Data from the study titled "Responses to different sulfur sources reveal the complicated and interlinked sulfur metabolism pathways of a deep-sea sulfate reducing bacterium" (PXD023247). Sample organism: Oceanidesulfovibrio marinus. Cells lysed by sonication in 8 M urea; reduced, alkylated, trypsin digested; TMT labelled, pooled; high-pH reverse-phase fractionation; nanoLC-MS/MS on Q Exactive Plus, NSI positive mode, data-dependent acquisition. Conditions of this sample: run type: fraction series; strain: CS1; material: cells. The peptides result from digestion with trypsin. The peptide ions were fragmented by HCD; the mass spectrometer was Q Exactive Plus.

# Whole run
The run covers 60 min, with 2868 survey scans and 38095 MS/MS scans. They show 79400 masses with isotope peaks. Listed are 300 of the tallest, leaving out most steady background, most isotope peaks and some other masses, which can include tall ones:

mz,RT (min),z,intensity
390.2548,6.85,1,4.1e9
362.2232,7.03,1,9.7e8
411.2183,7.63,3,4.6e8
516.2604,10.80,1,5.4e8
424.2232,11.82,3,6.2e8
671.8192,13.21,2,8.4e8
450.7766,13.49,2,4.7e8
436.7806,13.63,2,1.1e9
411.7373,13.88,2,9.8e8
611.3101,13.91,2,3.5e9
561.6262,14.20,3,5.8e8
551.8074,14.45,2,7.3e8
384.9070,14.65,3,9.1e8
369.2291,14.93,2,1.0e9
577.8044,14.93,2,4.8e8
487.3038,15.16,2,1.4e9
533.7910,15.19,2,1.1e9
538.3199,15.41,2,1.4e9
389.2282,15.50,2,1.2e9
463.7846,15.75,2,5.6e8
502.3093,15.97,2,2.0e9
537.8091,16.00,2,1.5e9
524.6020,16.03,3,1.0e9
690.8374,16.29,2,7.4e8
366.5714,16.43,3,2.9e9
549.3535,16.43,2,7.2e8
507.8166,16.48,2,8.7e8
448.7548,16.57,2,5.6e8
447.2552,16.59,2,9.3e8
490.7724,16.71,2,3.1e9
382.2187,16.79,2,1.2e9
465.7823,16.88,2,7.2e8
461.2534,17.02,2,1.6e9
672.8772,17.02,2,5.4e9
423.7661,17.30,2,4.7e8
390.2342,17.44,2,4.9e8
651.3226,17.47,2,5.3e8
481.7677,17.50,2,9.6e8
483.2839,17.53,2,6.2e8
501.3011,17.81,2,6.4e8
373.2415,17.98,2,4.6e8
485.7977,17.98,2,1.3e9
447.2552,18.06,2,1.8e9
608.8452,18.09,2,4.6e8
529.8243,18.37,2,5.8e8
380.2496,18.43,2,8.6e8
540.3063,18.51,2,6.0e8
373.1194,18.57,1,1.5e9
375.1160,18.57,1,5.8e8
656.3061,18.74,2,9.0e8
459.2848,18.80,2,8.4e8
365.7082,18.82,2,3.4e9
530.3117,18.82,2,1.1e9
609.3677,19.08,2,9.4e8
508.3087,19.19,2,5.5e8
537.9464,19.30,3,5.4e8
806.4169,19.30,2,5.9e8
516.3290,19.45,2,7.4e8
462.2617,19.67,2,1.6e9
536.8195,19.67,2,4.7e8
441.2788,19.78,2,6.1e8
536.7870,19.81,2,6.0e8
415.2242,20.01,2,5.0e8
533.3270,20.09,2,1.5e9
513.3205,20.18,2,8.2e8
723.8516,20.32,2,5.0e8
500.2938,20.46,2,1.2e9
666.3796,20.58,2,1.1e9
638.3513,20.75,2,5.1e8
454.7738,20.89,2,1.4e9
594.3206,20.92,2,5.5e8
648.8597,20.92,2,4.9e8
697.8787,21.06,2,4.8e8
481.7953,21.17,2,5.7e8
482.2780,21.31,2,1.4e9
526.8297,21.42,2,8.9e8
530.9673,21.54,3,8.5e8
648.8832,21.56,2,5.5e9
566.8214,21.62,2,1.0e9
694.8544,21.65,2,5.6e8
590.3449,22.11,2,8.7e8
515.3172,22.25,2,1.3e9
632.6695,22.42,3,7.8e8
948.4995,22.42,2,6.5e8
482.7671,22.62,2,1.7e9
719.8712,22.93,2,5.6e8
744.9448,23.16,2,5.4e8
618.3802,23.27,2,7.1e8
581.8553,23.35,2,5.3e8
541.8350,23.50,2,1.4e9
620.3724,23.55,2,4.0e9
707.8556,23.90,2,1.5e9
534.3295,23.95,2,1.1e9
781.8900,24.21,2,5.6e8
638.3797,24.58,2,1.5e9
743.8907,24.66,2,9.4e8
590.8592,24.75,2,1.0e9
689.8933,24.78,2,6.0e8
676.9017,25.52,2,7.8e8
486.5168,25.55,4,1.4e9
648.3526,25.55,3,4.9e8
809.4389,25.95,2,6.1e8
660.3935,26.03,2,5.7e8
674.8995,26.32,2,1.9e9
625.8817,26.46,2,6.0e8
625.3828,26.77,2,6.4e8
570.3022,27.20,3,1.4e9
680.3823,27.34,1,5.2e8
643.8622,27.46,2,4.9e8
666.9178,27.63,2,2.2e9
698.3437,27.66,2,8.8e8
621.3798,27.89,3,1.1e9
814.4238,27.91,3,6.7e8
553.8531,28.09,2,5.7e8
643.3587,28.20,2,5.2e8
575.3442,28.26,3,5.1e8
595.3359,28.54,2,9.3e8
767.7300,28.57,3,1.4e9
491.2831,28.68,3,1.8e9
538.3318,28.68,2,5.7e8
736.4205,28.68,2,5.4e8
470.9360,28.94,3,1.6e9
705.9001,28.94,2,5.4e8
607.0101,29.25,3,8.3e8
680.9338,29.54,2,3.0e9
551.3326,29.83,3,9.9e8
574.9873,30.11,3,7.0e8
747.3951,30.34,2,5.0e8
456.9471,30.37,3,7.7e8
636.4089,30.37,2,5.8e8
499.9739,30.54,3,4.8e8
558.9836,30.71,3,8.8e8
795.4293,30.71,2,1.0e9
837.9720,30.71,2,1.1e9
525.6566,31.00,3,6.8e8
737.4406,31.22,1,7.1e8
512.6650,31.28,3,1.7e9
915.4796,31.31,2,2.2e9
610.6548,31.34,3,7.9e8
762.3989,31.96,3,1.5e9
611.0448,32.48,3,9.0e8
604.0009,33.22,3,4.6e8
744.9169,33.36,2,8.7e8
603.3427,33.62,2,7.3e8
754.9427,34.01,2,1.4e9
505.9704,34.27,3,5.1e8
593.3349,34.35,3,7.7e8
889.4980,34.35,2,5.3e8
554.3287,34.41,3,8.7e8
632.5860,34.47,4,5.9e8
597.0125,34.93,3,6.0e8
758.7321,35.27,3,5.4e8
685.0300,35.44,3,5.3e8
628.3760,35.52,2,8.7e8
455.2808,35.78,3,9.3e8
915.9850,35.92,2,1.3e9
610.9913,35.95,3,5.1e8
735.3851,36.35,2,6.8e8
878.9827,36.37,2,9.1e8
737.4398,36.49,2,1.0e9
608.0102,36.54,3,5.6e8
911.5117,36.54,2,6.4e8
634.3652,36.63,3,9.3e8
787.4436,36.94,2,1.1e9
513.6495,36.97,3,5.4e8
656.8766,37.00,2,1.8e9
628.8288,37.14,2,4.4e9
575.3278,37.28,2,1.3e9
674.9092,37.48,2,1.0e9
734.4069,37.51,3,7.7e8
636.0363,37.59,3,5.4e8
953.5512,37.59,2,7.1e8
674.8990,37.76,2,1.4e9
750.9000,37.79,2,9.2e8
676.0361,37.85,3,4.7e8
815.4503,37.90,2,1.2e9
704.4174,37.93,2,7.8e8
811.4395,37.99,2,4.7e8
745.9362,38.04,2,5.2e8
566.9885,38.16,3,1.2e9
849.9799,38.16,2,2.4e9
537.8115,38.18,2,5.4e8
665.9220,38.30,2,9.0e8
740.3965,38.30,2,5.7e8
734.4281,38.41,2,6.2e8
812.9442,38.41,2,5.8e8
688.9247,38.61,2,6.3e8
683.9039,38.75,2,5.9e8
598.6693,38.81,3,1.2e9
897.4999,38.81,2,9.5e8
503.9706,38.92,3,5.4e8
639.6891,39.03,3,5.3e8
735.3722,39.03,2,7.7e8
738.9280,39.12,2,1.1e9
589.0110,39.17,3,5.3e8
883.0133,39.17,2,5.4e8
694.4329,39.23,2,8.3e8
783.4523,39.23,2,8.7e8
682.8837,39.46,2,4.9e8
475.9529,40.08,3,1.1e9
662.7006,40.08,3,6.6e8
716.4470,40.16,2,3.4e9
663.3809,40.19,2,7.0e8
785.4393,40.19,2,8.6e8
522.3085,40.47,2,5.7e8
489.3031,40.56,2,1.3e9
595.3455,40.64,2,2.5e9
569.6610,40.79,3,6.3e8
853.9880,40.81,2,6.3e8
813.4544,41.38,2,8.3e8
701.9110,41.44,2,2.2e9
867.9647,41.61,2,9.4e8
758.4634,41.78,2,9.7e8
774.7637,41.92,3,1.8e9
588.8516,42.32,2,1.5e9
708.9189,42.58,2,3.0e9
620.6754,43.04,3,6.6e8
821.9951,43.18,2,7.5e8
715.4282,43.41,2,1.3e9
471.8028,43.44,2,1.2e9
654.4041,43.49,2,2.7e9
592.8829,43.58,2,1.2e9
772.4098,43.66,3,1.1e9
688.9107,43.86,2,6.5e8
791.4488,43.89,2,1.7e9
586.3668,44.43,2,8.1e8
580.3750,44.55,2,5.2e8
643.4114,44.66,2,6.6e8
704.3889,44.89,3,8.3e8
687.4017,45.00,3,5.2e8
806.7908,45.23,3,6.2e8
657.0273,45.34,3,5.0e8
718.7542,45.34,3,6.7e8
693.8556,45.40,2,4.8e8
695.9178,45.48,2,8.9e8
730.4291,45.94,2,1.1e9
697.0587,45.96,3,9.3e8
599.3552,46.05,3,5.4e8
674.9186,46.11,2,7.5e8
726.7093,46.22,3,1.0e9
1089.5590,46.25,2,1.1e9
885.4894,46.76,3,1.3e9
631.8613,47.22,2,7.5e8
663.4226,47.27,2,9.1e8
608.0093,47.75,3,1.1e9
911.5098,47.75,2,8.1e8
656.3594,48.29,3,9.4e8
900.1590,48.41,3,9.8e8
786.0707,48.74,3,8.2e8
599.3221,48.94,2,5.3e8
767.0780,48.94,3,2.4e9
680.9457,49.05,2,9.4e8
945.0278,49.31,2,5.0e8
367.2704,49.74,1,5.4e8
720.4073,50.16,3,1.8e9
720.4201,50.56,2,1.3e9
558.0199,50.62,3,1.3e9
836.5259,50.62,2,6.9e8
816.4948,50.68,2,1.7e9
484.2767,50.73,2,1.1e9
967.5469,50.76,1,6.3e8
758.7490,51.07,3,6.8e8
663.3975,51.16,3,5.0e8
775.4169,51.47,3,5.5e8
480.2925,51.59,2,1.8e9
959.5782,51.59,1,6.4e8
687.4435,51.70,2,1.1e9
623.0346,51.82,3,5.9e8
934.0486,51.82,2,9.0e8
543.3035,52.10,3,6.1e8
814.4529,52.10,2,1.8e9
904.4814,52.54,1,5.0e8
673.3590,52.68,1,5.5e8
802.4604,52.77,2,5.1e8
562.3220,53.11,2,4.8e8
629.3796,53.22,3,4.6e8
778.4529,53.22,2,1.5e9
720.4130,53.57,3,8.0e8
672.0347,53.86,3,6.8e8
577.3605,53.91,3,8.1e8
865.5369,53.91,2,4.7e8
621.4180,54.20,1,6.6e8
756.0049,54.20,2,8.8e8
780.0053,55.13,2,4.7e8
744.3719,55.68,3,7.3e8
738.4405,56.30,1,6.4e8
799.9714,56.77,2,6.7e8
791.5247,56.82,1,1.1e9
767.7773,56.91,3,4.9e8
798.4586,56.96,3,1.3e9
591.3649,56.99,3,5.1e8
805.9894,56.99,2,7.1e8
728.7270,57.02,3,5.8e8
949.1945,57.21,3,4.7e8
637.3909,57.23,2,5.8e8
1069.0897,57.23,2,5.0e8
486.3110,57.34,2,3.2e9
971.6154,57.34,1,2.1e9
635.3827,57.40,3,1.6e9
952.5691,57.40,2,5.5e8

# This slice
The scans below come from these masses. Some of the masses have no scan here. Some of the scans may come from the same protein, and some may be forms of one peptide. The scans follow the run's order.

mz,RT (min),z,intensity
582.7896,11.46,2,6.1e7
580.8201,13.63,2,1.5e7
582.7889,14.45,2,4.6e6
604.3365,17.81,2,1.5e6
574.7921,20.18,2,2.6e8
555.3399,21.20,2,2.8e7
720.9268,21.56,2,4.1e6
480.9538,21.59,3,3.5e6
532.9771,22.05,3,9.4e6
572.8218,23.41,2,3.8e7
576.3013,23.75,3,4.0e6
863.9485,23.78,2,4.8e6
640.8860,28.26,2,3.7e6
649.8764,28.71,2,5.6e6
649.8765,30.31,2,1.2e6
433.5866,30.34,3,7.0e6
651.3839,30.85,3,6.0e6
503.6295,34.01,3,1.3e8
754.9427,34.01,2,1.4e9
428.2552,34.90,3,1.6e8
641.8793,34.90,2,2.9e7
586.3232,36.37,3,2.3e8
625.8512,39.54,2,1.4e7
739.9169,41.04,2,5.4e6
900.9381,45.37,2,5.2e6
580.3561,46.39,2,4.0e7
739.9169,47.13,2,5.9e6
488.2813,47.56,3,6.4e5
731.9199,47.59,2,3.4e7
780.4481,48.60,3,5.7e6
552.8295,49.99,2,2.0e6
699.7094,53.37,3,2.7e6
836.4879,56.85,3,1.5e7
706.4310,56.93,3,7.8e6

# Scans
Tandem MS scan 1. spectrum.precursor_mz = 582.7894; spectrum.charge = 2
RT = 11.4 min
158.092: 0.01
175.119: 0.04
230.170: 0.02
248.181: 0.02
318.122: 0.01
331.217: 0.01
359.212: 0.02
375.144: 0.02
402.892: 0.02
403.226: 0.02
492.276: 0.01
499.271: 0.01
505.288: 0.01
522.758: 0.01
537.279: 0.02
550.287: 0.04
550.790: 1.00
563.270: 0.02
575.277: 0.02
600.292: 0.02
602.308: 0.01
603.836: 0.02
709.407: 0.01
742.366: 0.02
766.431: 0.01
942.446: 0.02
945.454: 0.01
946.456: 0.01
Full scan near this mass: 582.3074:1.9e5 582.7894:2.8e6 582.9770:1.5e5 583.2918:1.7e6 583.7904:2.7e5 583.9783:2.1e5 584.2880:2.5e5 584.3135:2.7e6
Best hit: (tmt)-EGM(ox)PIGC(cam)R
ID confidence: 0.90
Next best: nothing close
Fragment ions: 158.092 is y_1-NH3, 175.119 is y_1, 230.170 is whole tag, 318.122 is y_2-NH3, 331.217 is a_1, 359.212 is b_1, 375.144 is y_3-NH3, 499.271 is b_3-CH4SO, 550.790 is prec-CH4SO^2, 563.270 is b_3, 602.308 is y_5, 709.407 is b_5-CH4SO, 742.366 is y_7-CH4SO, 766.431 is b_6-CH4SO

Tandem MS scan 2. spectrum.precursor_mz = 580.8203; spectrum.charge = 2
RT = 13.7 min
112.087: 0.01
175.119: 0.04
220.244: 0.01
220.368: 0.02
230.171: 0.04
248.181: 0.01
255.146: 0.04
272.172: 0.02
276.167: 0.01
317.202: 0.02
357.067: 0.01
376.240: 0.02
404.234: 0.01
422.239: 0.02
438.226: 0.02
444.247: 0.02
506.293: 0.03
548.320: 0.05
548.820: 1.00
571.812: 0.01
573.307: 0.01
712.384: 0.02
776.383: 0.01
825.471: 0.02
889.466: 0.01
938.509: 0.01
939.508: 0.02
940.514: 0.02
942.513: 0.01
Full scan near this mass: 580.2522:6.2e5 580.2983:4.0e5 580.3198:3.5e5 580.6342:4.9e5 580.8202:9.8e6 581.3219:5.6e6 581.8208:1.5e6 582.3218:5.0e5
Best hit: (tmt)-SSPM(ox)QIPR
ID confidence: 0.85
Next best: nothing close
Fragment ions: 112.087 is R-NH3 immonium, 175.119 is y_1, 230.171 is whole tag, 255.146 is y_2-NH3, 272.172 is y_2, 317.202 is b_1, 376.240 is a_2, 404.234 is b_2, 548.820 is prec-CH4SO^2, 571.812 is prec-H2O^2, 712.384 is b_5-CH4SO, 776.383 is b_5, 825.471 is b_6-CH4SO, 889.466 is b_6

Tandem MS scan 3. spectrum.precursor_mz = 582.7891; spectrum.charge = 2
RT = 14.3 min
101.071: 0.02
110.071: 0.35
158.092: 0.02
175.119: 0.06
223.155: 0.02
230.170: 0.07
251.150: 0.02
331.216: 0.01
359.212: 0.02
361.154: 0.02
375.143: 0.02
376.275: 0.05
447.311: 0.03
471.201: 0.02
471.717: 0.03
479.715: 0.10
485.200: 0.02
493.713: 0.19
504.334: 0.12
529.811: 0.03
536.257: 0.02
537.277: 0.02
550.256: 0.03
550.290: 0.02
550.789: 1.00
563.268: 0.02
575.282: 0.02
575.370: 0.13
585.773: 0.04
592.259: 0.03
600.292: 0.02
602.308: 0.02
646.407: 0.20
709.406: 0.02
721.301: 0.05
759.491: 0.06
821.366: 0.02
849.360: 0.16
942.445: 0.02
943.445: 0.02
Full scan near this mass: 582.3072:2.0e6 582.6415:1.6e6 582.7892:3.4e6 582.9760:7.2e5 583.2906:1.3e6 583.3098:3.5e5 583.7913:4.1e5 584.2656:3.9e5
Same precursor as scan 1, but 3 min later. Recurring here: scan 1's b_1, b_3, y_1 and y_5.
Best hit: (tmt)-EGM(ox)PIGC(cam)R
ID confidence: 0.90
Next best: nothing close
Fragment ions: 158.092 is y_1-NH3, 175.119 is y_1, 230.170 is whole tag, 331.216 is a_1, 359.212 is b_1, 375.143 is y_3-NH3, 550.789 is prec-CH4SO^2, 563.268 is b_3, 602.308 is y_5, 709.406 is b_5-CH4SO
Probably co-isolated: (tmt)-DSC(cam)EQHLAAGAK(tmt) (3+, m/z 582.31): 376.275 is y_1, 447.311 is y_2, 504.334 is y_3, 575.370 is y_4, 592.259 is b_3, 646.407 is y_5, 721.301 is b_4, 759.491 is y_6, 849.360 is b_5

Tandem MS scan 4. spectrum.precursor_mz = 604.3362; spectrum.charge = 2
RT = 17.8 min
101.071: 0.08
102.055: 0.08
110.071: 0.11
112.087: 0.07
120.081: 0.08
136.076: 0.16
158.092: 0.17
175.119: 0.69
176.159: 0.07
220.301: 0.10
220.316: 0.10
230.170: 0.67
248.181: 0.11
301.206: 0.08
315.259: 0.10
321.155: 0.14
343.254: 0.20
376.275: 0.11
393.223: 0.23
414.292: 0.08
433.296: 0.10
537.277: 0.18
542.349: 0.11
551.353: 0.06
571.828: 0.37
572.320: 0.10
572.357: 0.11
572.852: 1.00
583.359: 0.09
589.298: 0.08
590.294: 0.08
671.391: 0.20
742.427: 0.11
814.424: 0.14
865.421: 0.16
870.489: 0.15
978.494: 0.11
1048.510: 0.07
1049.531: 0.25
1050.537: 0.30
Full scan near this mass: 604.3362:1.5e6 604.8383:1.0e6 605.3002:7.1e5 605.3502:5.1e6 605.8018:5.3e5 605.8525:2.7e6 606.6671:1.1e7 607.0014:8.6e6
Best hit: (tmt)-LAQEAQYR
ID confidence: 0.99
Next best: nothing close
Fragment ions: 101.071 is Q immonium, 102.055 is E immonium, 112.087 is R-NH3 immonium, 136.076 is Y immonium, 158.092 is y_1-NH3, 175.119 is y_1, 230.170 is whole tag, 315.259 is a_1, 321.155 is y_2-NH3, 343.254 is b_1, 414.292 is b_2, 537.277 is y_4, 542.349 is b_3, 671.391 is b_4, 742.427 is b_5, 865.421 is y_7, 870.489 is b_6

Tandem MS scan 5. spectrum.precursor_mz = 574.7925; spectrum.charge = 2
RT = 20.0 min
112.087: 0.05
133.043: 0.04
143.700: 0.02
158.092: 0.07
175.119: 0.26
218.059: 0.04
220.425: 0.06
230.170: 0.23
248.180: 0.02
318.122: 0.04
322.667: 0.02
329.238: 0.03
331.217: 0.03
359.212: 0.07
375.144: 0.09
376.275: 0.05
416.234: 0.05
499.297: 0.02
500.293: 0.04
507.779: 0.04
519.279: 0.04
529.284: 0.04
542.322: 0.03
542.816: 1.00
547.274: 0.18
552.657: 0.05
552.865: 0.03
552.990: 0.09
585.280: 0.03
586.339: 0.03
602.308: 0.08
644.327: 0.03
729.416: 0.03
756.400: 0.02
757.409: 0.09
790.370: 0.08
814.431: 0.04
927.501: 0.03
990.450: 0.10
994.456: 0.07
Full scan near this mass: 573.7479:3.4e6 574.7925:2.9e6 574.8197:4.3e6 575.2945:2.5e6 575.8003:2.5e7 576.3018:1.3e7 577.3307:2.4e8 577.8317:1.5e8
Compared with scan 3, the neutral mass is about 15.99 Da lighter. Shared peaks include that scan's b_1, y_1 and y_5. Moved by the same mass: scan 3's b_3 to 547.274.
Best hit: (tmt)-EGMPIGC(cam)R
ID confidence: 0.99
Next best: nothing close
Fragment ions: 112.087 is R-NH3 immonium, 133.043 is C(cam) immonium, 158.092 is y_1-NH3, 175.119 is y_1, 230.170 is whole tag, 318.122 is y_2-NH3, 331.217 is a_1, 359.212 is b_1, 375.144 is y_3-NH3, 416.234 is b_2, 519.279 is a_3, 547.274 is b_3, 585.280 is y_5-NH3, 602.308 is y_5, 644.327 is b_4, 729.416 is a_5, 757.409 is b_5, 790.370 is y_7, 814.431 is b_6

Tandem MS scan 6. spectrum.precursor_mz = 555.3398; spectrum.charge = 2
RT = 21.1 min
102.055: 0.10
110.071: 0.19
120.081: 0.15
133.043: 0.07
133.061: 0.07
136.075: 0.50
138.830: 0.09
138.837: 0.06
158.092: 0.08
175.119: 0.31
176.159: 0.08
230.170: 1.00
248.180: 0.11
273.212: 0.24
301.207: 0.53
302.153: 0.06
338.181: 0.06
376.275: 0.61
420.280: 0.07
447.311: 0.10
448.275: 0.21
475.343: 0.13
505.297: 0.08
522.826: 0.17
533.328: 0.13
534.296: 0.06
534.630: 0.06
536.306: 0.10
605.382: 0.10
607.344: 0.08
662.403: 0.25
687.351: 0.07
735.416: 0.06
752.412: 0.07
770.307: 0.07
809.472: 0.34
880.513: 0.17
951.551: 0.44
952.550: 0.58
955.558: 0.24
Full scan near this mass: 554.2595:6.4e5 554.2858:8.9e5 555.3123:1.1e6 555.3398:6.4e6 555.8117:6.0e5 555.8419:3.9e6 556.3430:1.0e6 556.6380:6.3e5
Best hit: (tmt)-AFGGTAK(tmt)
ID confidence: 0.99
Next best: nothing close
Fragment ions: 120.081 is F immonium, 230.170 is whole tag, 273.212 is a_1, 301.207 is b_1, 376.275 is y_1, 420.280 is a_2, 447.311 is y_2, 448.275 is b_2, 505.297 is b_3, 605.382 is y_4, 662.403 is y_5, 809.472 is y_6

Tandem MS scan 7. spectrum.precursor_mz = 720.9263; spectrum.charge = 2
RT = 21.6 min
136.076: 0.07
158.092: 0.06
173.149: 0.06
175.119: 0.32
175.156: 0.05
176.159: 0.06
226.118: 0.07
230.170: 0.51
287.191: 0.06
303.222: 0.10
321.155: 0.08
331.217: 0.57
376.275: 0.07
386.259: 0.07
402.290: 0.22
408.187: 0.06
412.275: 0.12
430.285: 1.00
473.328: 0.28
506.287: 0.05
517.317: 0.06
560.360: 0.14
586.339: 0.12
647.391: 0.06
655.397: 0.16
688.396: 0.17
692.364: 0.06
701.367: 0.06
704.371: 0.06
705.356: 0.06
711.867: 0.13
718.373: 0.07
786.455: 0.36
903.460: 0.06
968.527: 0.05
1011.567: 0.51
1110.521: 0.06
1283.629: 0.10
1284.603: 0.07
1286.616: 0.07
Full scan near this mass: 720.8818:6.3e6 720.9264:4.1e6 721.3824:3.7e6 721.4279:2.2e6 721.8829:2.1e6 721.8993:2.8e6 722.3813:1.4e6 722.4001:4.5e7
Best hit: (tmt)-TVPQPESPK(tmt)
ID confidence: 0.99
Next best: nothing close
Fragment ions: 226.118 is PQ internal, 230.170 is whole tag, 303.222 is a_1, 331.217 is b_1, 376.275 is y_1, 402.290 is a_2, 412.275 is b_2-H2O, 430.285 is b_2, 473.328 is y_2, 506.287 is y_7^2, 560.360 is y_3, 655.397 is b_4, 786.455 is y_5, 968.527 is b_7, 1011.567 is y_7

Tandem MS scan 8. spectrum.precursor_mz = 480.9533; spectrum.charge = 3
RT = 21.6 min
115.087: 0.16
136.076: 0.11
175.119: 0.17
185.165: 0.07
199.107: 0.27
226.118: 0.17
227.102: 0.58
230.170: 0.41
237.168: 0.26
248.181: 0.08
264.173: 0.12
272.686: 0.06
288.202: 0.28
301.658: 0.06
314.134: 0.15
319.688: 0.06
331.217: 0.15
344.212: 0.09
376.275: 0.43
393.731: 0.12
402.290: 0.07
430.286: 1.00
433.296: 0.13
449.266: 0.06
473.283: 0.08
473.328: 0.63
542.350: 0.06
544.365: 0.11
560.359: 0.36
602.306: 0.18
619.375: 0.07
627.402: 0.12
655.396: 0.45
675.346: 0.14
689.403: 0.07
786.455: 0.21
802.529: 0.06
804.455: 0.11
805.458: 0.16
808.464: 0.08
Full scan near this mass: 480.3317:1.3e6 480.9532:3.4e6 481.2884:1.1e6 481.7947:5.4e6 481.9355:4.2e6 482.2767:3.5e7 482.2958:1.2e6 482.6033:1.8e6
The same neutral mass as scan 7, at another charge and at about the same time. Recurring here: scan 7's b_1, b_2, b_4, y_1, y_2, y_3 and y_5.
Best hit: (tmt)-TVPQPESPK(tmt)
ID confidence: 0.99
Next best: nothing close
Fragment ions: 199.107 is PE-CO internal, 226.118 is PQ internal, 227.102 is PE internal, 230.170 is whole tag, 237.168 is y_2^2, 314.134 is PES internal, 331.217 is b_1, 376.275 is y_1, 393.731 is y_5^2, 402.290 is a_2, 430.286 is b_2, 473.328 is y_2, 542.350 is y_3-H2O, 560.359 is y_3, 627.402 is a_4, 655.396 is b_4, 689.403 is y_4, 786.455 is y_5

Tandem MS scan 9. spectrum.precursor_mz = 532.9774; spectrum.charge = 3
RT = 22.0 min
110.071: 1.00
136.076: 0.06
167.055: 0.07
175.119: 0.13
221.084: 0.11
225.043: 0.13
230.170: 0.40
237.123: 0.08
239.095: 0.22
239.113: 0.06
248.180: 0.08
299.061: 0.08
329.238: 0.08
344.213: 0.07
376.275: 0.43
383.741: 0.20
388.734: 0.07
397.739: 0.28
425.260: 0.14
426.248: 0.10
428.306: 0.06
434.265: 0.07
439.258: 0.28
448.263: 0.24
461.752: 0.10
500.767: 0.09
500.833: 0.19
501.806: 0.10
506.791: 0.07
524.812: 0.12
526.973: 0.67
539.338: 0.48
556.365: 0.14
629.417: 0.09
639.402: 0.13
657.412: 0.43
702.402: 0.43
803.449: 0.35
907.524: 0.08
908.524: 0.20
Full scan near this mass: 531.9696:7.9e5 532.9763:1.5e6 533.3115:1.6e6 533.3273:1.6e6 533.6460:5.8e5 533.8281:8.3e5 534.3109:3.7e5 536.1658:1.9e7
Best hit: (tmt)-VVAGTHTYYK(tmt)
ID confidence: 0.99
Next best: nothing close
Fragment ions: 110.071 is H immonium, 136.076 is Y immonium, 230.170 is whole tag, 239.113 is TH internal, 329.238 is b_1, 376.275 is y_1, 388.734 is b_6-H2O^2, 397.739 is b_6^2, 428.306 is b_2, 439.258 is b_7-H2O^2, 448.263 is b_7^2, 461.752 is y_5-H2O^2, 526.973 is prec-H2O^3, 539.338 is y_2, 556.365 is b_4, 629.417 is a_5, 639.402 is b_5-H2O, 657.412 is b_5, 702.402 is y_3, 803.449 is y_4

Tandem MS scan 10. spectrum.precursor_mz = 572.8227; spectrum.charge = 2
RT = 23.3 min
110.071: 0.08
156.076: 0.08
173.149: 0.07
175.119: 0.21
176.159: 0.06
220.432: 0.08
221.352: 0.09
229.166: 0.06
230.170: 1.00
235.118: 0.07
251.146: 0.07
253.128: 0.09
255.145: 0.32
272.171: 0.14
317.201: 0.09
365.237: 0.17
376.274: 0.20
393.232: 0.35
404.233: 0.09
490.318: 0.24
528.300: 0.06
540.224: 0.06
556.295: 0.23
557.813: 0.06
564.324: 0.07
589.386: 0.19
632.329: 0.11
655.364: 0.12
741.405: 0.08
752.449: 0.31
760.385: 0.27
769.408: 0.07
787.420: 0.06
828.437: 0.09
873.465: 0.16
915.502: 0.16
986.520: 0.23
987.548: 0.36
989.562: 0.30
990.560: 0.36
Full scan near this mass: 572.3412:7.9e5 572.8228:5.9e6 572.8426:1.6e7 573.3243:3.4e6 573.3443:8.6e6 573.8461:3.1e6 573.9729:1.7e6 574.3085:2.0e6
Against scan 2, this peptide measures about 16.00 Da lighter. Recurring here: scan 2's b_1, b_2, y_1 and y_2. Shifted by that mass: that scan's b_5 to 760.385, b_6 to 873.465.
Best hit: (tmt)-SSPMQIPR
ID confidence: 0.99
Next best: nothing close
Fragment ions: 175.119 is y_1, 230.170 is whole tag, 255.145 is y_2-NH3, 272.171 is y_2, 317.201 is b_1, 404.233 is b_2, 632.329 is b_4, 741.405 is y_6, 760.385 is b_5, 828.437 is y_7, 873.465 is b_6

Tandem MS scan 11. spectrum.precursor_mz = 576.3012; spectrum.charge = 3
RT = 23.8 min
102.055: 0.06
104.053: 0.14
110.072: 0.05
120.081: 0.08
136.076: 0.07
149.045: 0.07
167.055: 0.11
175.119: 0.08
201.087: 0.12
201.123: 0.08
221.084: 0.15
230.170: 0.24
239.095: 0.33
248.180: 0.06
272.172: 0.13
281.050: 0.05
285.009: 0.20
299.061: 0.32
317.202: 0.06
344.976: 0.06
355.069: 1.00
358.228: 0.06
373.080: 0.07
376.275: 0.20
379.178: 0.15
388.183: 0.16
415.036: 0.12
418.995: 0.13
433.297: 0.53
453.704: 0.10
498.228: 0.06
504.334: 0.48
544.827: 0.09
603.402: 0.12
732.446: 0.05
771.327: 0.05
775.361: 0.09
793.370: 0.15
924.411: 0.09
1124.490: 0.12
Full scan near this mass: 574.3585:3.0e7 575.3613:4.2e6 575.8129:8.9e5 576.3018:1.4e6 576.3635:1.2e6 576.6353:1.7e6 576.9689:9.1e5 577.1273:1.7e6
Best hit: (tmt)-SC(cam)QTSMAEVAGK(tmt)
ID confidence: 0.99
Next best: nothing close
Fragment ions: 102.055 is E immonium, 104.053 is M immonium, 230.170 is whole tag, 317.202 is b_1, 376.275 is y_1, 433.297 is y_2, 504.334 is y_3, 603.402 is y_4, 732.446 is y_5, 775.361 is b_5-H2O, 793.370 is b_5, 924.411 is b_6, 1124.490 is b_8

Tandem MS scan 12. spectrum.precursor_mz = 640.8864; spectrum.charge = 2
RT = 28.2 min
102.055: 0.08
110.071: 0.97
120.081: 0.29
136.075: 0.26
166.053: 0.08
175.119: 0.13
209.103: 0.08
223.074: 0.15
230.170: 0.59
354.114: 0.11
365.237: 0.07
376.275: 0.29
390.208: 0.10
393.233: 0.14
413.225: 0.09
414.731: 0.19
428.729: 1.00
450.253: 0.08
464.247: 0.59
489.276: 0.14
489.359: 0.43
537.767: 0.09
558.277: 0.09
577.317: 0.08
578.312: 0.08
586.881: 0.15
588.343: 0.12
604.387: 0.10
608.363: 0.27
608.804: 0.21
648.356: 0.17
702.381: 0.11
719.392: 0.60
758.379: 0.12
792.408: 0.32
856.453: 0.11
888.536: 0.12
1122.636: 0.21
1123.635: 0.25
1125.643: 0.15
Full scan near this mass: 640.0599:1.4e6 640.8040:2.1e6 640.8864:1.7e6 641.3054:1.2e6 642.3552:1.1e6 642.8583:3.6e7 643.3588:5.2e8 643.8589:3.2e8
Best hit: (tmt)-YGQVDIK(tmt)
ID confidence: 0.99
Next best: nothing close
Fragment ions: 136.075 is Y immonium, 230.170 is whole tag, 365.237 is a_1, 376.275 is y_1, 393.233 is b_1, 450.253 is b_2, 489.359 is y_2, 578.312 is b_3, 604.387 is y_3, 792.408 is b_5, 888.536 is y_6

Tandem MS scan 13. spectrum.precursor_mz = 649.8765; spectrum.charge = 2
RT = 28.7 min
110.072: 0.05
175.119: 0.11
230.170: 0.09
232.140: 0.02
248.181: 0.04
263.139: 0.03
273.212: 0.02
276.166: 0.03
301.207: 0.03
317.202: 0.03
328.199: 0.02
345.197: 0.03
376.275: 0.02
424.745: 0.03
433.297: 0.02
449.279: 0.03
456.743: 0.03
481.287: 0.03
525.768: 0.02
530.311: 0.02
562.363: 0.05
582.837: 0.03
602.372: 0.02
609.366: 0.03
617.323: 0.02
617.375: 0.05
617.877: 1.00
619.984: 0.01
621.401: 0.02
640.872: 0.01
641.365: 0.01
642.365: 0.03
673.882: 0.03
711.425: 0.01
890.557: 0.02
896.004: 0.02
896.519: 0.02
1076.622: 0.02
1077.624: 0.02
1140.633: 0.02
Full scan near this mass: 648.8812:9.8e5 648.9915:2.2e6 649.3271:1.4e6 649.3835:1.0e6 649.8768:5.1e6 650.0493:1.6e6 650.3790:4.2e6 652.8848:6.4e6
Best hit: (tmt)-DM(ox)LVAHLVR
ID confidence: 0.90
Next best: nothing close
Fragment ions: 110.072 is H immonium, 175.119 is y_1, 230.170 is whole tag, 317.202 is a_1, 345.197 is b_1, 456.743 is b_6^2, 617.877 is prec-CH4SO^2, 640.872 is prec-H2O^2, 641.365 is prec-NH3^2, 711.425 is b_5-CH4SO, 890.557 is y_8-CH4SO

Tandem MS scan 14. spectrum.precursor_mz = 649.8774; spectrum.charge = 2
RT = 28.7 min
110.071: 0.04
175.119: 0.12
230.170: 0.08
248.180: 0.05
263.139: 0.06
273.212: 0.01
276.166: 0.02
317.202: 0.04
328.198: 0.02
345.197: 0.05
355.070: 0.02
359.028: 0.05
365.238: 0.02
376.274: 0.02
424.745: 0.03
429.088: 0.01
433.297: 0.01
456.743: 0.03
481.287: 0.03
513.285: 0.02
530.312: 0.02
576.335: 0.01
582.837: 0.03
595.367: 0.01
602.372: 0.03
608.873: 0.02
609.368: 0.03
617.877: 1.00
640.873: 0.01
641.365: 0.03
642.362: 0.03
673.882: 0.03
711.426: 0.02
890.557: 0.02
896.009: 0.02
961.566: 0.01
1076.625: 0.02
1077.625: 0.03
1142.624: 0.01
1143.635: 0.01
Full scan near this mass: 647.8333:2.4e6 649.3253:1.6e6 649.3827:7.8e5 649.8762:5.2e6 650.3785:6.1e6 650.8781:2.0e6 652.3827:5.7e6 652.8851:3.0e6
Same precursor as scan 13 and at about the same time. Shared peaks include that scan's b_1, b_6^2 and y_1.
Best hit: (tmt)-DM(ox)LVAHLVR
ID confidence: 0.99
Next best: nothing close
Fragment ions: 110.071 is H immonium, 175.119 is y_1, 230.170 is whole tag, 317.202 is a_1, 345.197 is b_1, 456.743 is b_6^2, 513.285 is b_7^2, 595.367 is y_5, 617.877 is prec-CH4SO^2, 640.873 is prec-H2O^2, 641.365 is prec-NH3^2, 711.426 is b_5-CH4SO, 890.557 is y_8-CH4SO, 961.566 is b_7-CH4SO

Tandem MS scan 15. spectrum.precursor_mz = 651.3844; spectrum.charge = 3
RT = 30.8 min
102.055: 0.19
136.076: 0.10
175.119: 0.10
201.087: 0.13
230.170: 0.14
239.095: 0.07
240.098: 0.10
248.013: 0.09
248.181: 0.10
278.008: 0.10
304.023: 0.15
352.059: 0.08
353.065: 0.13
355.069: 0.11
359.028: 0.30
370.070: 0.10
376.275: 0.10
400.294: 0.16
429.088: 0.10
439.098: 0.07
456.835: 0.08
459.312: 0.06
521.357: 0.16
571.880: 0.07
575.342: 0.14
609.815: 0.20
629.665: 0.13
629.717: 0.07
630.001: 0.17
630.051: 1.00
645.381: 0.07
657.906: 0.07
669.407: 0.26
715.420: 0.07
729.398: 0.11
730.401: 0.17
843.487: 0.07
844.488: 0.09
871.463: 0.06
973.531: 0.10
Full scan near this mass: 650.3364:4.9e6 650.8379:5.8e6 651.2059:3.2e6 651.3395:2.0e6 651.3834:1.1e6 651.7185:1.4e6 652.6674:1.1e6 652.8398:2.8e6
Best hit: (tmt)-K(tmt)LVLETGDDM(ox)K(tmt)
ID confidence: 0.90
Next best: nothing close
Fragment ions: 102.055 is E immonium, 230.170 is whole tag, 376.275 is y_1, 400.294 is b_3^2, 456.835 is b_4^2, 459.312 is y_2-CH4SO, 521.357 is b_5^2, 571.880 is b_6^2, 630.051 is prec-CH4SO^3, 645.381 is prec-H2O^3, 657.906 is b_8^2, 715.420 is b_9^2

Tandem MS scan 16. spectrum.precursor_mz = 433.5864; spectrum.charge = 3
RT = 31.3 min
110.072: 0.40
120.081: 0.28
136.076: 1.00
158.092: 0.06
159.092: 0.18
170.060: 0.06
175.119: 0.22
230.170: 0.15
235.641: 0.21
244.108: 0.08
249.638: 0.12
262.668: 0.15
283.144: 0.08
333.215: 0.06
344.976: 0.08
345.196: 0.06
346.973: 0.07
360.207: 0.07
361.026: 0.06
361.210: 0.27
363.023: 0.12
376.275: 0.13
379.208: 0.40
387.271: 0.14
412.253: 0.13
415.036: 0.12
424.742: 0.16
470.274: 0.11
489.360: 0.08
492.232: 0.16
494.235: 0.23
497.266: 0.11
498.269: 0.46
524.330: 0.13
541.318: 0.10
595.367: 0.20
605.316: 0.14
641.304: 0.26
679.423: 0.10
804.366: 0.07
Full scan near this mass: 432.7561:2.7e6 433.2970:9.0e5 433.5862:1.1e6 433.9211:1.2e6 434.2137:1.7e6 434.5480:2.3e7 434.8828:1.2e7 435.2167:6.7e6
The same neutral mass as scan 14, in a different charge state, but 3 min later. Shared peaks include that scan's b_1, y_1 and y_5.
Best hit: (tmt)-DM(ox)LVAHLVR
ID confidence: 0.99
Next best: nothing close
Fragment ions: 110.072 is H immonium, 158.092 is y_1-NH3, 175.119 is y_1, 230.170 is whole tag, 262.668 is y_4^2, 345.196 is b_1, 387.271 is y_3, 412.253 is prec-CH4SO^3, 492.232 is b_2, 524.330 is y_4, 541.318 is b_3-CH4SO, 595.367 is y_5, 605.316 is b_3

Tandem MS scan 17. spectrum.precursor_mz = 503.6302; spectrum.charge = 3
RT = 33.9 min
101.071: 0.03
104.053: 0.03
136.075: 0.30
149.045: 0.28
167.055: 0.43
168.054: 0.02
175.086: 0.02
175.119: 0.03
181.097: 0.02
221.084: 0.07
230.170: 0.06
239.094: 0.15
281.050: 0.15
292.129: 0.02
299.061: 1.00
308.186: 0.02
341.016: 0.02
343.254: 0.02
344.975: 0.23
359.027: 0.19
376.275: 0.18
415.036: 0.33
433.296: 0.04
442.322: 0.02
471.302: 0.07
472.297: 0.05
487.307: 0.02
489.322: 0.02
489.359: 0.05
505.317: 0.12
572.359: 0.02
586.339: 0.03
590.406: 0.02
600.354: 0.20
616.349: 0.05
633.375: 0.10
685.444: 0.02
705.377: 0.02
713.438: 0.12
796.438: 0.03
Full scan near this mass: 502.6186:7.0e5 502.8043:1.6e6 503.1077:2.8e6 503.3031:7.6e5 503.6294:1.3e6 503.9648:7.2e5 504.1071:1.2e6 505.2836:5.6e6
Best hit: (tmt)-LEQIYQEK(tmt)
ID confidence: 0.99
Next best: nothing close
Fragment ions: 101.071 is Q immonium, 136.075 is Y immonium, 230.170 is whole tag, 308.186 is y_3-H2O^2, 343.254 is b_1, 376.275 is y_1, 472.297 is b_2, 487.307 is y_2-H2O, 505.317 is y_2, 572.359 is a_3, 600.354 is b_3, 616.349 is y_3-NH3, 633.375 is y_3, 685.444 is a_4, 713.438 is b_4, 796.438 is y_4

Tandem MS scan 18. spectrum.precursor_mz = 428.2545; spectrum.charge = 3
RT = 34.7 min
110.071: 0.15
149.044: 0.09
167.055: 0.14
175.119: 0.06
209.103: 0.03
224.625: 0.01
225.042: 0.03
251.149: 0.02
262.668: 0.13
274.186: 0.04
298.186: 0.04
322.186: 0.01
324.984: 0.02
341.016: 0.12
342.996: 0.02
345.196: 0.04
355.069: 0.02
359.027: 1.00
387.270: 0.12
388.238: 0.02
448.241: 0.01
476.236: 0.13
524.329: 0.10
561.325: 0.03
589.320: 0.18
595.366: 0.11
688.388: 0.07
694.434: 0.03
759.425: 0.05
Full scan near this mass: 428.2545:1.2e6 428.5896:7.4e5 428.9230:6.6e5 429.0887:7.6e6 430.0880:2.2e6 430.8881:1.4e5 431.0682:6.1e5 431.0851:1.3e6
Compared with scan 16, the neutral mass is about 16.00 Da lighter. The peaks in common include scan 16's b_1, y_1, y_3, y_4, y_4^2 and y_5. Shifted by that mass: that scan's b_2 to 476.236, b_3 to 589.320.
Best hit: (tmt)-DMLVAHLVR
ID confidence: 0.99
Next best: nothing close
Fragment ions: 110.071 is H immonium, 175.119 is y_1, 209.103 is AH internal, 251.149 is HL internal, 262.668 is y_4^2, 274.186 is y_2, 298.186 is y_5^2, 322.186 is AHL internal, 345.196 is b_1, 387.270 is y_3, 448.241 is a_2, 476.236 is b_2, 524.329 is y_4, 561.325 is a_3, 589.320 is b_3, 595.366 is y_5, 688.388 is b_4, 694.434 is y_6, 759.425 is b_5

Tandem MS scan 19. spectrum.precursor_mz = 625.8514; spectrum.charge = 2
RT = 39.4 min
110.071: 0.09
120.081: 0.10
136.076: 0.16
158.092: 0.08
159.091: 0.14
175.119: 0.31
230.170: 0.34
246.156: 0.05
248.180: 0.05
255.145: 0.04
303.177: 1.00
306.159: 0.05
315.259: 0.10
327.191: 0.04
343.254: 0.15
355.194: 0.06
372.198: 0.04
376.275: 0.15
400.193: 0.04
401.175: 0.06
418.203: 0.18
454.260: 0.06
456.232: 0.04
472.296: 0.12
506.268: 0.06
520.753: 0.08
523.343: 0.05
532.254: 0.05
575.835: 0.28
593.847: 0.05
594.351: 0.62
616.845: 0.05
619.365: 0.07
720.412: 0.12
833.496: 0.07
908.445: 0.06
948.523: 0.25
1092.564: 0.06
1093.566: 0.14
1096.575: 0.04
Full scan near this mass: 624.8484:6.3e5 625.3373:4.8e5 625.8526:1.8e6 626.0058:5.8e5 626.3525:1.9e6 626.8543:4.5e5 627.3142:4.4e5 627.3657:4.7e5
Best hit: (tmt)-IEFTLN(deam)GAR
ID confidence: 0.99
Next best: nothing close
Fragment ions: 120.081 is F immonium, 158.092 is y_1-NH3, 175.119 is y_1, 230.170 is whole tag, 246.156 is y_2, 303.177 is y_3, 315.259 is a_1, 343.254 is b_1, 400.193 is y_4-H2O, 401.175 is y_4-NH3, 418.203 is y_4, 472.296 is b_2, 616.845 is prec-H2O^2, 619.365 is b_3, 720.412 is b_4, 833.496 is b_5, 908.445 is y_8, 948.523 is b_6

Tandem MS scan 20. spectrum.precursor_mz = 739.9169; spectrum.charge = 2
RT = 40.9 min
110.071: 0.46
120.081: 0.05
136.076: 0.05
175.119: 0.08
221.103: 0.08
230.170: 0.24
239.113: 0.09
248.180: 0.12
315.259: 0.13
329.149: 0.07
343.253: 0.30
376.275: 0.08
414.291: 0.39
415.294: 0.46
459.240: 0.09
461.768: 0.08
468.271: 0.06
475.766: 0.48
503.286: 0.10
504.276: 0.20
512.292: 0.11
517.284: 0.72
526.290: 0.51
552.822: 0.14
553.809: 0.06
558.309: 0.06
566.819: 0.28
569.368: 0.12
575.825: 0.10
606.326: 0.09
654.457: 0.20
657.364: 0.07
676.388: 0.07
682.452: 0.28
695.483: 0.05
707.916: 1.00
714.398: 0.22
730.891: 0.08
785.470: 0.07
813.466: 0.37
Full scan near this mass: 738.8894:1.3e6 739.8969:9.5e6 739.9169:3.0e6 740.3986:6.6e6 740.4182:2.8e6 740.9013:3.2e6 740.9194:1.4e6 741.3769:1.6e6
Best hit: (tmt)-IFADTAPIVM(ox)R
ID confidence: 0.65
Next best: nothing close
Fragment ions: 120.081 is F immonium, 175.119 is y_1, 230.170 is whole tag, 315.259 is a_1, 343.253 is b_1, 517.284 is y_4-NH3, 676.388 is b_4, 707.916 is prec-CH4SO^2

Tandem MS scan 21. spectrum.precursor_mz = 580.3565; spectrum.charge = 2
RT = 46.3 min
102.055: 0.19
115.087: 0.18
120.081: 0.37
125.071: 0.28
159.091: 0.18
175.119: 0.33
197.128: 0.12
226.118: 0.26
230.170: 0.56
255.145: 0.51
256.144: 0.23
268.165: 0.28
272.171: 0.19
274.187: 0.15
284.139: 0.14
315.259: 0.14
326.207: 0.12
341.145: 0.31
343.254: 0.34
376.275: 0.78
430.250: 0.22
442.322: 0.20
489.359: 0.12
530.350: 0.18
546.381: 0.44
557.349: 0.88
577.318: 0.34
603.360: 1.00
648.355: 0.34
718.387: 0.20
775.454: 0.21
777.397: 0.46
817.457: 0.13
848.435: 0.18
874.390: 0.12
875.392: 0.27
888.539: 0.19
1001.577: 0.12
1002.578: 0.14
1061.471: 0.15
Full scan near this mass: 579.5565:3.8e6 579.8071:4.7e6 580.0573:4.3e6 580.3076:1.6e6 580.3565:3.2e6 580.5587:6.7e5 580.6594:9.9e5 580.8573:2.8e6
Best hit: (tmt)-LVN(deam)FALPR
ID confidence: 0.99
Next best: nothing close
Fragment ions: 120.081 is F immonium, 175.119 is y_1, 230.170 is whole tag, 255.145 is y_2-NH3, 272.171 is y_2, 315.259 is a_1, 343.254 is b_1, 442.322 is b_2, 557.349 is b_3, 603.360 is y_5, 718.387 is y_6, 775.454 is b_5, 817.457 is y_7, 888.539 is b_6

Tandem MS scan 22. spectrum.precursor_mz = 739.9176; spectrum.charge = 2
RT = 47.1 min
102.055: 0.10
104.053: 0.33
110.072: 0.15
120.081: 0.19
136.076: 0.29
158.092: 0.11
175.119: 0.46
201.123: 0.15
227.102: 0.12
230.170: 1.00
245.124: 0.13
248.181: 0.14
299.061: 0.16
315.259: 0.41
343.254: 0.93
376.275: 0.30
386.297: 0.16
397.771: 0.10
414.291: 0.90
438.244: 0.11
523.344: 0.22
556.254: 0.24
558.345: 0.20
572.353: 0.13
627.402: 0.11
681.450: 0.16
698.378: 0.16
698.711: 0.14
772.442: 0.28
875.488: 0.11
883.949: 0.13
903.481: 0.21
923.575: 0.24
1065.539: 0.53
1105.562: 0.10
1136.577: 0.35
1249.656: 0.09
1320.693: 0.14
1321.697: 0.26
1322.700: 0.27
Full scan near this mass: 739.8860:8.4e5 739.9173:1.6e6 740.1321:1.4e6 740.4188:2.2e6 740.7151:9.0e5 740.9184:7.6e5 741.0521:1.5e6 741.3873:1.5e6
Best hit: (tmt)-LAPVALEYMSR
ID confidence: 0.99
Next best: nothing close
Fragment ions: 102.055 is E immonium, 104.053 is M immonium, 136.076 is Y immonium, 158.092 is y_1-NH3, 175.119 is y_1, 230.170 is whole tag, 245.124 is y_2-NH3, 315.259 is a_1, 343.254 is b_1, 386.297 is a_2, 414.291 is b_2, 556.254 is y_4, 681.450 is b_5, 923.575 is b_7, 1065.539 is y_9, 1136.577 is y_10

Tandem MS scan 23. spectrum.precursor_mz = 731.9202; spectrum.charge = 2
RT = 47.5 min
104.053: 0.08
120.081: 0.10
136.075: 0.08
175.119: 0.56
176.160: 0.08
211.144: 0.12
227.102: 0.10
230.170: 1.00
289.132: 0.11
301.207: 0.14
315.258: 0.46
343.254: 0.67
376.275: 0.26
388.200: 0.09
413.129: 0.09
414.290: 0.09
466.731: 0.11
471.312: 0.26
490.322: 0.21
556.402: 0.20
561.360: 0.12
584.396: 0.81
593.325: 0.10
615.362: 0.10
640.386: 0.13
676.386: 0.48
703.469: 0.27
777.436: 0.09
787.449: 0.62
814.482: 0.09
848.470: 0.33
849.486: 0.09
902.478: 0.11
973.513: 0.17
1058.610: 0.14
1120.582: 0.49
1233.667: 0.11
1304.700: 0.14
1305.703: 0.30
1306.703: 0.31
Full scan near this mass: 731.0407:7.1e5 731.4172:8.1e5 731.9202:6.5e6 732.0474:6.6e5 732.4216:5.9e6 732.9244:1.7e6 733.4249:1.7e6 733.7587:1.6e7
Best hit: (tmt)-IFADTAPIVMR
ID confidence: 0.99
Next best: nothing close
Fragment ions: 104.053 is M immonium, 120.081 is F immonium, 175.119 is y_1, 211.144 is PI internal, 230.170 is whole tag, 289.132 is y_2-NH3, 315.258 is a_1, 343.254 is b_1, 388.200 is y_3-NH3, 490.322 is b_2, 561.360 is b_3, 615.362 is y_5, 676.386 is b_4, 777.436 is b_5, 787.449 is y_7, 848.470 is b_6, 902.478 is y_8, 973.513 is y_9, 1058.610 is b_8, 1120.582 is y_10

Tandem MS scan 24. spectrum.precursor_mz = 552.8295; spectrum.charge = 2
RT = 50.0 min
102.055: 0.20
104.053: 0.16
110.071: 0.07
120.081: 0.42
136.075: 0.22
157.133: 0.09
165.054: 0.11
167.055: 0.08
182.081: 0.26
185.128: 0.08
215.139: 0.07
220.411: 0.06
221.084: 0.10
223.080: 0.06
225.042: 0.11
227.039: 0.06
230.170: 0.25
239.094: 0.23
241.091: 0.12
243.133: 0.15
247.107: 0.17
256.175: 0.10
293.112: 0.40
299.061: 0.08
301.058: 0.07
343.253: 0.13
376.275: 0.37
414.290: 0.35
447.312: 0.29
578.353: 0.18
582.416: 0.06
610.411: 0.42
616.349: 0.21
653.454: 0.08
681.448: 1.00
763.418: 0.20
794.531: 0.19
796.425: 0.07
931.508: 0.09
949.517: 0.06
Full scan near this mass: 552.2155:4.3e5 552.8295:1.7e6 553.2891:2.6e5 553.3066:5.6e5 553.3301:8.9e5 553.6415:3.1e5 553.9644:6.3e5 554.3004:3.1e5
Compared with scan 22, this peptide measures about 374.18 Da lighter. Shared peaks include that scan's b_1, b_2 and b_5. Moved by the same mass: scan 22's y_4 to 182.081 (y_1 here).
Best hit: (tmt)-LAPVALEY
ID confidence: 0.99
Next best: nothing close
Fragment ions: 102.055 is E immonium, 136.075 is Y immonium, 157.133 is AL-CO internal, 182.081 is y_1, 185.128 is AL internal, 215.139 is LE-CO internal, 230.170 is whole tag, 243.133 is LE internal, 293.112 is y_2-H2O, 343.253 is b_1, 414.290 is b_2, 582.416 is a_4, 610.411 is b_4, 653.454 is a_5, 681.448 is b_5, 794.531 is b_6

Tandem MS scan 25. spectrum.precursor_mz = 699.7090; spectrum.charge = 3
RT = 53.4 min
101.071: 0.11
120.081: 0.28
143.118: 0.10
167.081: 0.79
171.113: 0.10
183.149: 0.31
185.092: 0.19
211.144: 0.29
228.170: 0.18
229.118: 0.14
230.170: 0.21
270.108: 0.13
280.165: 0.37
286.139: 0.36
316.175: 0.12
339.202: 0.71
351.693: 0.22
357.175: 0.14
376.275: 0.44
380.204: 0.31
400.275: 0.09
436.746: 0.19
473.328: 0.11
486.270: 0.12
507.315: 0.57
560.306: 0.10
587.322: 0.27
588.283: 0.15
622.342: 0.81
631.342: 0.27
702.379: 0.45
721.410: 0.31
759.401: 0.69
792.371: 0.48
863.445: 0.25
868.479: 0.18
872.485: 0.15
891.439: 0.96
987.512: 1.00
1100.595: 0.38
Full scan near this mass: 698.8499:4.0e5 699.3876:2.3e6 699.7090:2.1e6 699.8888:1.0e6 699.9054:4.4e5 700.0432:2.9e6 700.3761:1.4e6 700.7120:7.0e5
Best hit: (tmt)-DQDFGVPLQFVN(deam)MK(tmt)
ID confidence: 0.99
Next best: nothing close
Fragment ions: 101.071 is Q immonium, 120.081 is F immonium, 230.170 is whole tag, 339.202 is PLQ internal, 376.275 is y_1, 486.270 is PLQF internal, 507.315 is y_2, 588.283 is b_3, 622.342 is y_3, 721.410 is y_4, 792.371 is b_5, 863.445 is a_6, 868.479 is y_5, 891.439 is b_6

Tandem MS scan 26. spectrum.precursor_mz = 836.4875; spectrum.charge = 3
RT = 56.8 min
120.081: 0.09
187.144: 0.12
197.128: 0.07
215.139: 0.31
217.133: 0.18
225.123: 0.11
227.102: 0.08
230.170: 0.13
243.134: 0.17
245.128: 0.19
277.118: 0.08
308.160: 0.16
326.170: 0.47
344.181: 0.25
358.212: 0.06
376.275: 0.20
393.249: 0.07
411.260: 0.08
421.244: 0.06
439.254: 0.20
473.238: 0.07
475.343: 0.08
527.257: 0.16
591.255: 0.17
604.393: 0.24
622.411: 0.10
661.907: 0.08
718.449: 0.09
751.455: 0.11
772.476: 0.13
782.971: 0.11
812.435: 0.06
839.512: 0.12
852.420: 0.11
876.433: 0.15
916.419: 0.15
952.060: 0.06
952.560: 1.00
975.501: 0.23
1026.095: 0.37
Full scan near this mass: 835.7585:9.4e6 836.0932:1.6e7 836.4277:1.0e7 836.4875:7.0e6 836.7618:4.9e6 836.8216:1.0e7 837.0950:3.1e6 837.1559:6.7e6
Best hit: ELTIFPELEIDK(tmt)VEFVK(tmt)
ID confidence: 0.99
Next best: nothing close
Fragment ions: 120.081 is F immonium, 215.139 is a_2, 217.133 is FP-CO internal, 225.123 is b_2-H2O, 227.102 is PE internal, 230.170 is whole tag, 243.134 is b_2, 245.128 is FP internal, 277.118 is EF internal, 326.170 is b_3-H2O, 344.181 is b_3, 358.212 is IFP internal, 376.275 is y_1, 439.254 is b_4-H2O, 475.343 is y_2, 604.393 is y_6^2, 622.411 is y_3, 661.907 is y_7^2, 718.449 is y_8^2, 751.455 is y_4, 782.971 is y_9^2, 839.512 is y_10^2, 952.560 is y_12^2, 1026.095 is y_13^2

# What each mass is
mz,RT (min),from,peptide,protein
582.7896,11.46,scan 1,(tmt)-EGM(ox)PIGC(cam)R,rplE
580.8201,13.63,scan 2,(tmt)-SSPM(ox)QIPR,rplE
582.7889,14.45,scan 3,(tmt)-EGM(ox)PIGC(cam)R,rplE
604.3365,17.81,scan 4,(tmt)-LAQEAQYR,SGNH/GDSL hydrolase family protein (A0A6P1ZFD4)
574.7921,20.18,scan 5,(tmt)-EGMPIGC(cam)R,rplE
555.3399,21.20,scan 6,(tmt)-AFGGTAK(tmt),succinate dehydrogenase (A0ABX6NIT3)
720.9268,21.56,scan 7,(tmt)-TVPQPESPK(tmt),SGNH/GDSL hydrolase family protein (A0A6P1ZFD4)
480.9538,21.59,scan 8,(tmt)-TVPQPESPK(tmt),SGNH/GDSL hydrolase family protein (A0A6P1ZFD4)
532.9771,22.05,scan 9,(tmt)-VVAGTHTYYK(tmt),succinate dehydrogenase (A0ABX6NIT3)
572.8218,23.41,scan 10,(tmt)-SSPMQIPR,rplE
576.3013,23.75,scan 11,(tmt)-SC(cam)QTSMAEVAGK(tmt),(2Fe-2S)-binding protein (A0ABX6ND50)
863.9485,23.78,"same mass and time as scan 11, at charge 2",(tmt)-SC(cam)QTSMAEVAGK(tmt),(2Fe-2S)-binding protein (A0ABX6ND50)
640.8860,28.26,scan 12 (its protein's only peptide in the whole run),(tmt)-YGQVDIK(tmt),Probable membrane transporter protein (A0A6P1ZDS7) (rests on one peptide)
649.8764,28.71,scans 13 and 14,(tmt)-DM(ox)LVAHLVR,Nucleotide-binding protein DQK91_17750 (A0A6P1ZDF2)
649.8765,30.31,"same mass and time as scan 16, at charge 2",(tmt)-DM(ox)LVAHLVR,Nucleotide-binding protein DQK91_17750 (A0A6P1ZDF2)
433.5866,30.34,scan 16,(tmt)-DM(ox)LVAHLVR,Nucleotide-binding protein DQK91_17750 (A0A6P1ZDF2)
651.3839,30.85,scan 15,(tmt)-K(tmt)LVLETGDDM(ox)K(tmt),Nucleotide-binding protein DQK91_17750 (A0A6P1ZDF2)
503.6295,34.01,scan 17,(tmt)-LEQIYQEK(tmt),rplE
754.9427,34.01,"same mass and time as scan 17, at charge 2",(tmt)-LEQIYQEK(tmt),rplE
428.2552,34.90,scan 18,(tmt)-DMLVAHLVR,Nucleotide-binding protein DQK91_17750 (A0A6P1ZDF2)
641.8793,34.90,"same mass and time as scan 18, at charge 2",(tmt)-DMLVAHLVR,Nucleotide-binding protein DQK91_17750 (A0A6P1ZDF2)
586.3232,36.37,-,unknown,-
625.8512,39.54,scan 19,(tmt)-IEFTLN(deam)GAR,(2Fe-2S)-binding protein (A0ABX6ND50)
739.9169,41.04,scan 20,(tmt)-IFADTAPIVM(ox)R (uncertain),"succinate dehydrogenase (A0ABX6NIT3), if the peptide is right"
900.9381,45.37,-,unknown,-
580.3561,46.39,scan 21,(tmt)-LVN(deam)FALPR,rplE
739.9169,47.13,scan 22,(tmt)-LAPVALEYMSR,SGNH/GDSL hydrolase family protein (A0A6P1ZFD4)
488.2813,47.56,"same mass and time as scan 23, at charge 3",(tmt)-IFADTAPIVMR,succinate dehydrogenase (A0ABX6NIT3)
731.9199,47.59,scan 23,(tmt)-IFADTAPIVMR,succinate dehydrogenase (A0ABX6NIT3)
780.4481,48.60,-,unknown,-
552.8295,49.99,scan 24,(tmt)-LAPVALEY,SGNH/GDSL hydrolase family protein (A0A6P1ZFD4)
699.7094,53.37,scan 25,(tmt)-DQDFGVPLQFVN(deam)MK(tmt),Nucleotide-binding protein DQK91_17750 (A0A6P1ZDF2)
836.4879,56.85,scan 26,ELTIFPELEIDK(tmt)VEFVK(tmt),rplE
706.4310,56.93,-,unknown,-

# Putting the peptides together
- Scans 1, 2, 3, 5, 10, 17, 21 and 26: 5 peptides of Large ribosomal subunit protein uL5 (rplE, A0A6P1ZE47). These scans cover residues 4-11, 23-30, 81-88, 103-110 and 134-150 of its 179 residues.
- Scans 4, 7, 8, 22 and 24: 4 peptides of SGNH/GDSL hydrolase family protein (DQK91_13240, A0A6P1ZFD4). These scans cover residues 64-72, 232-239 and 334-344 of its 390 residues.
- Scans 6, 9 and 23: 3 peptides of succinate dehydrogenase (E8L03_11955, A0ABX6NIT3). These scans cover residues 88-98, 110-119 and 140-146 of its 629 residues. Scan 20 may belong here too.
- Scans 11 and 19: 2 peptides of (2Fe-2S)-binding protein (E8L03_01725, A0ABX6ND50). These scans cover residues 5-13 and 60-71 of its 159 residues.
- Scans 13, 14, 15, 16, 18 and 25: 3 peptides of Nucleotide-binding protein DQK91_17750 (DQK91_17750, A0A6P1ZDF2). These scans cover residues 47-57, 63-71 and 149-162 of its 163 residues.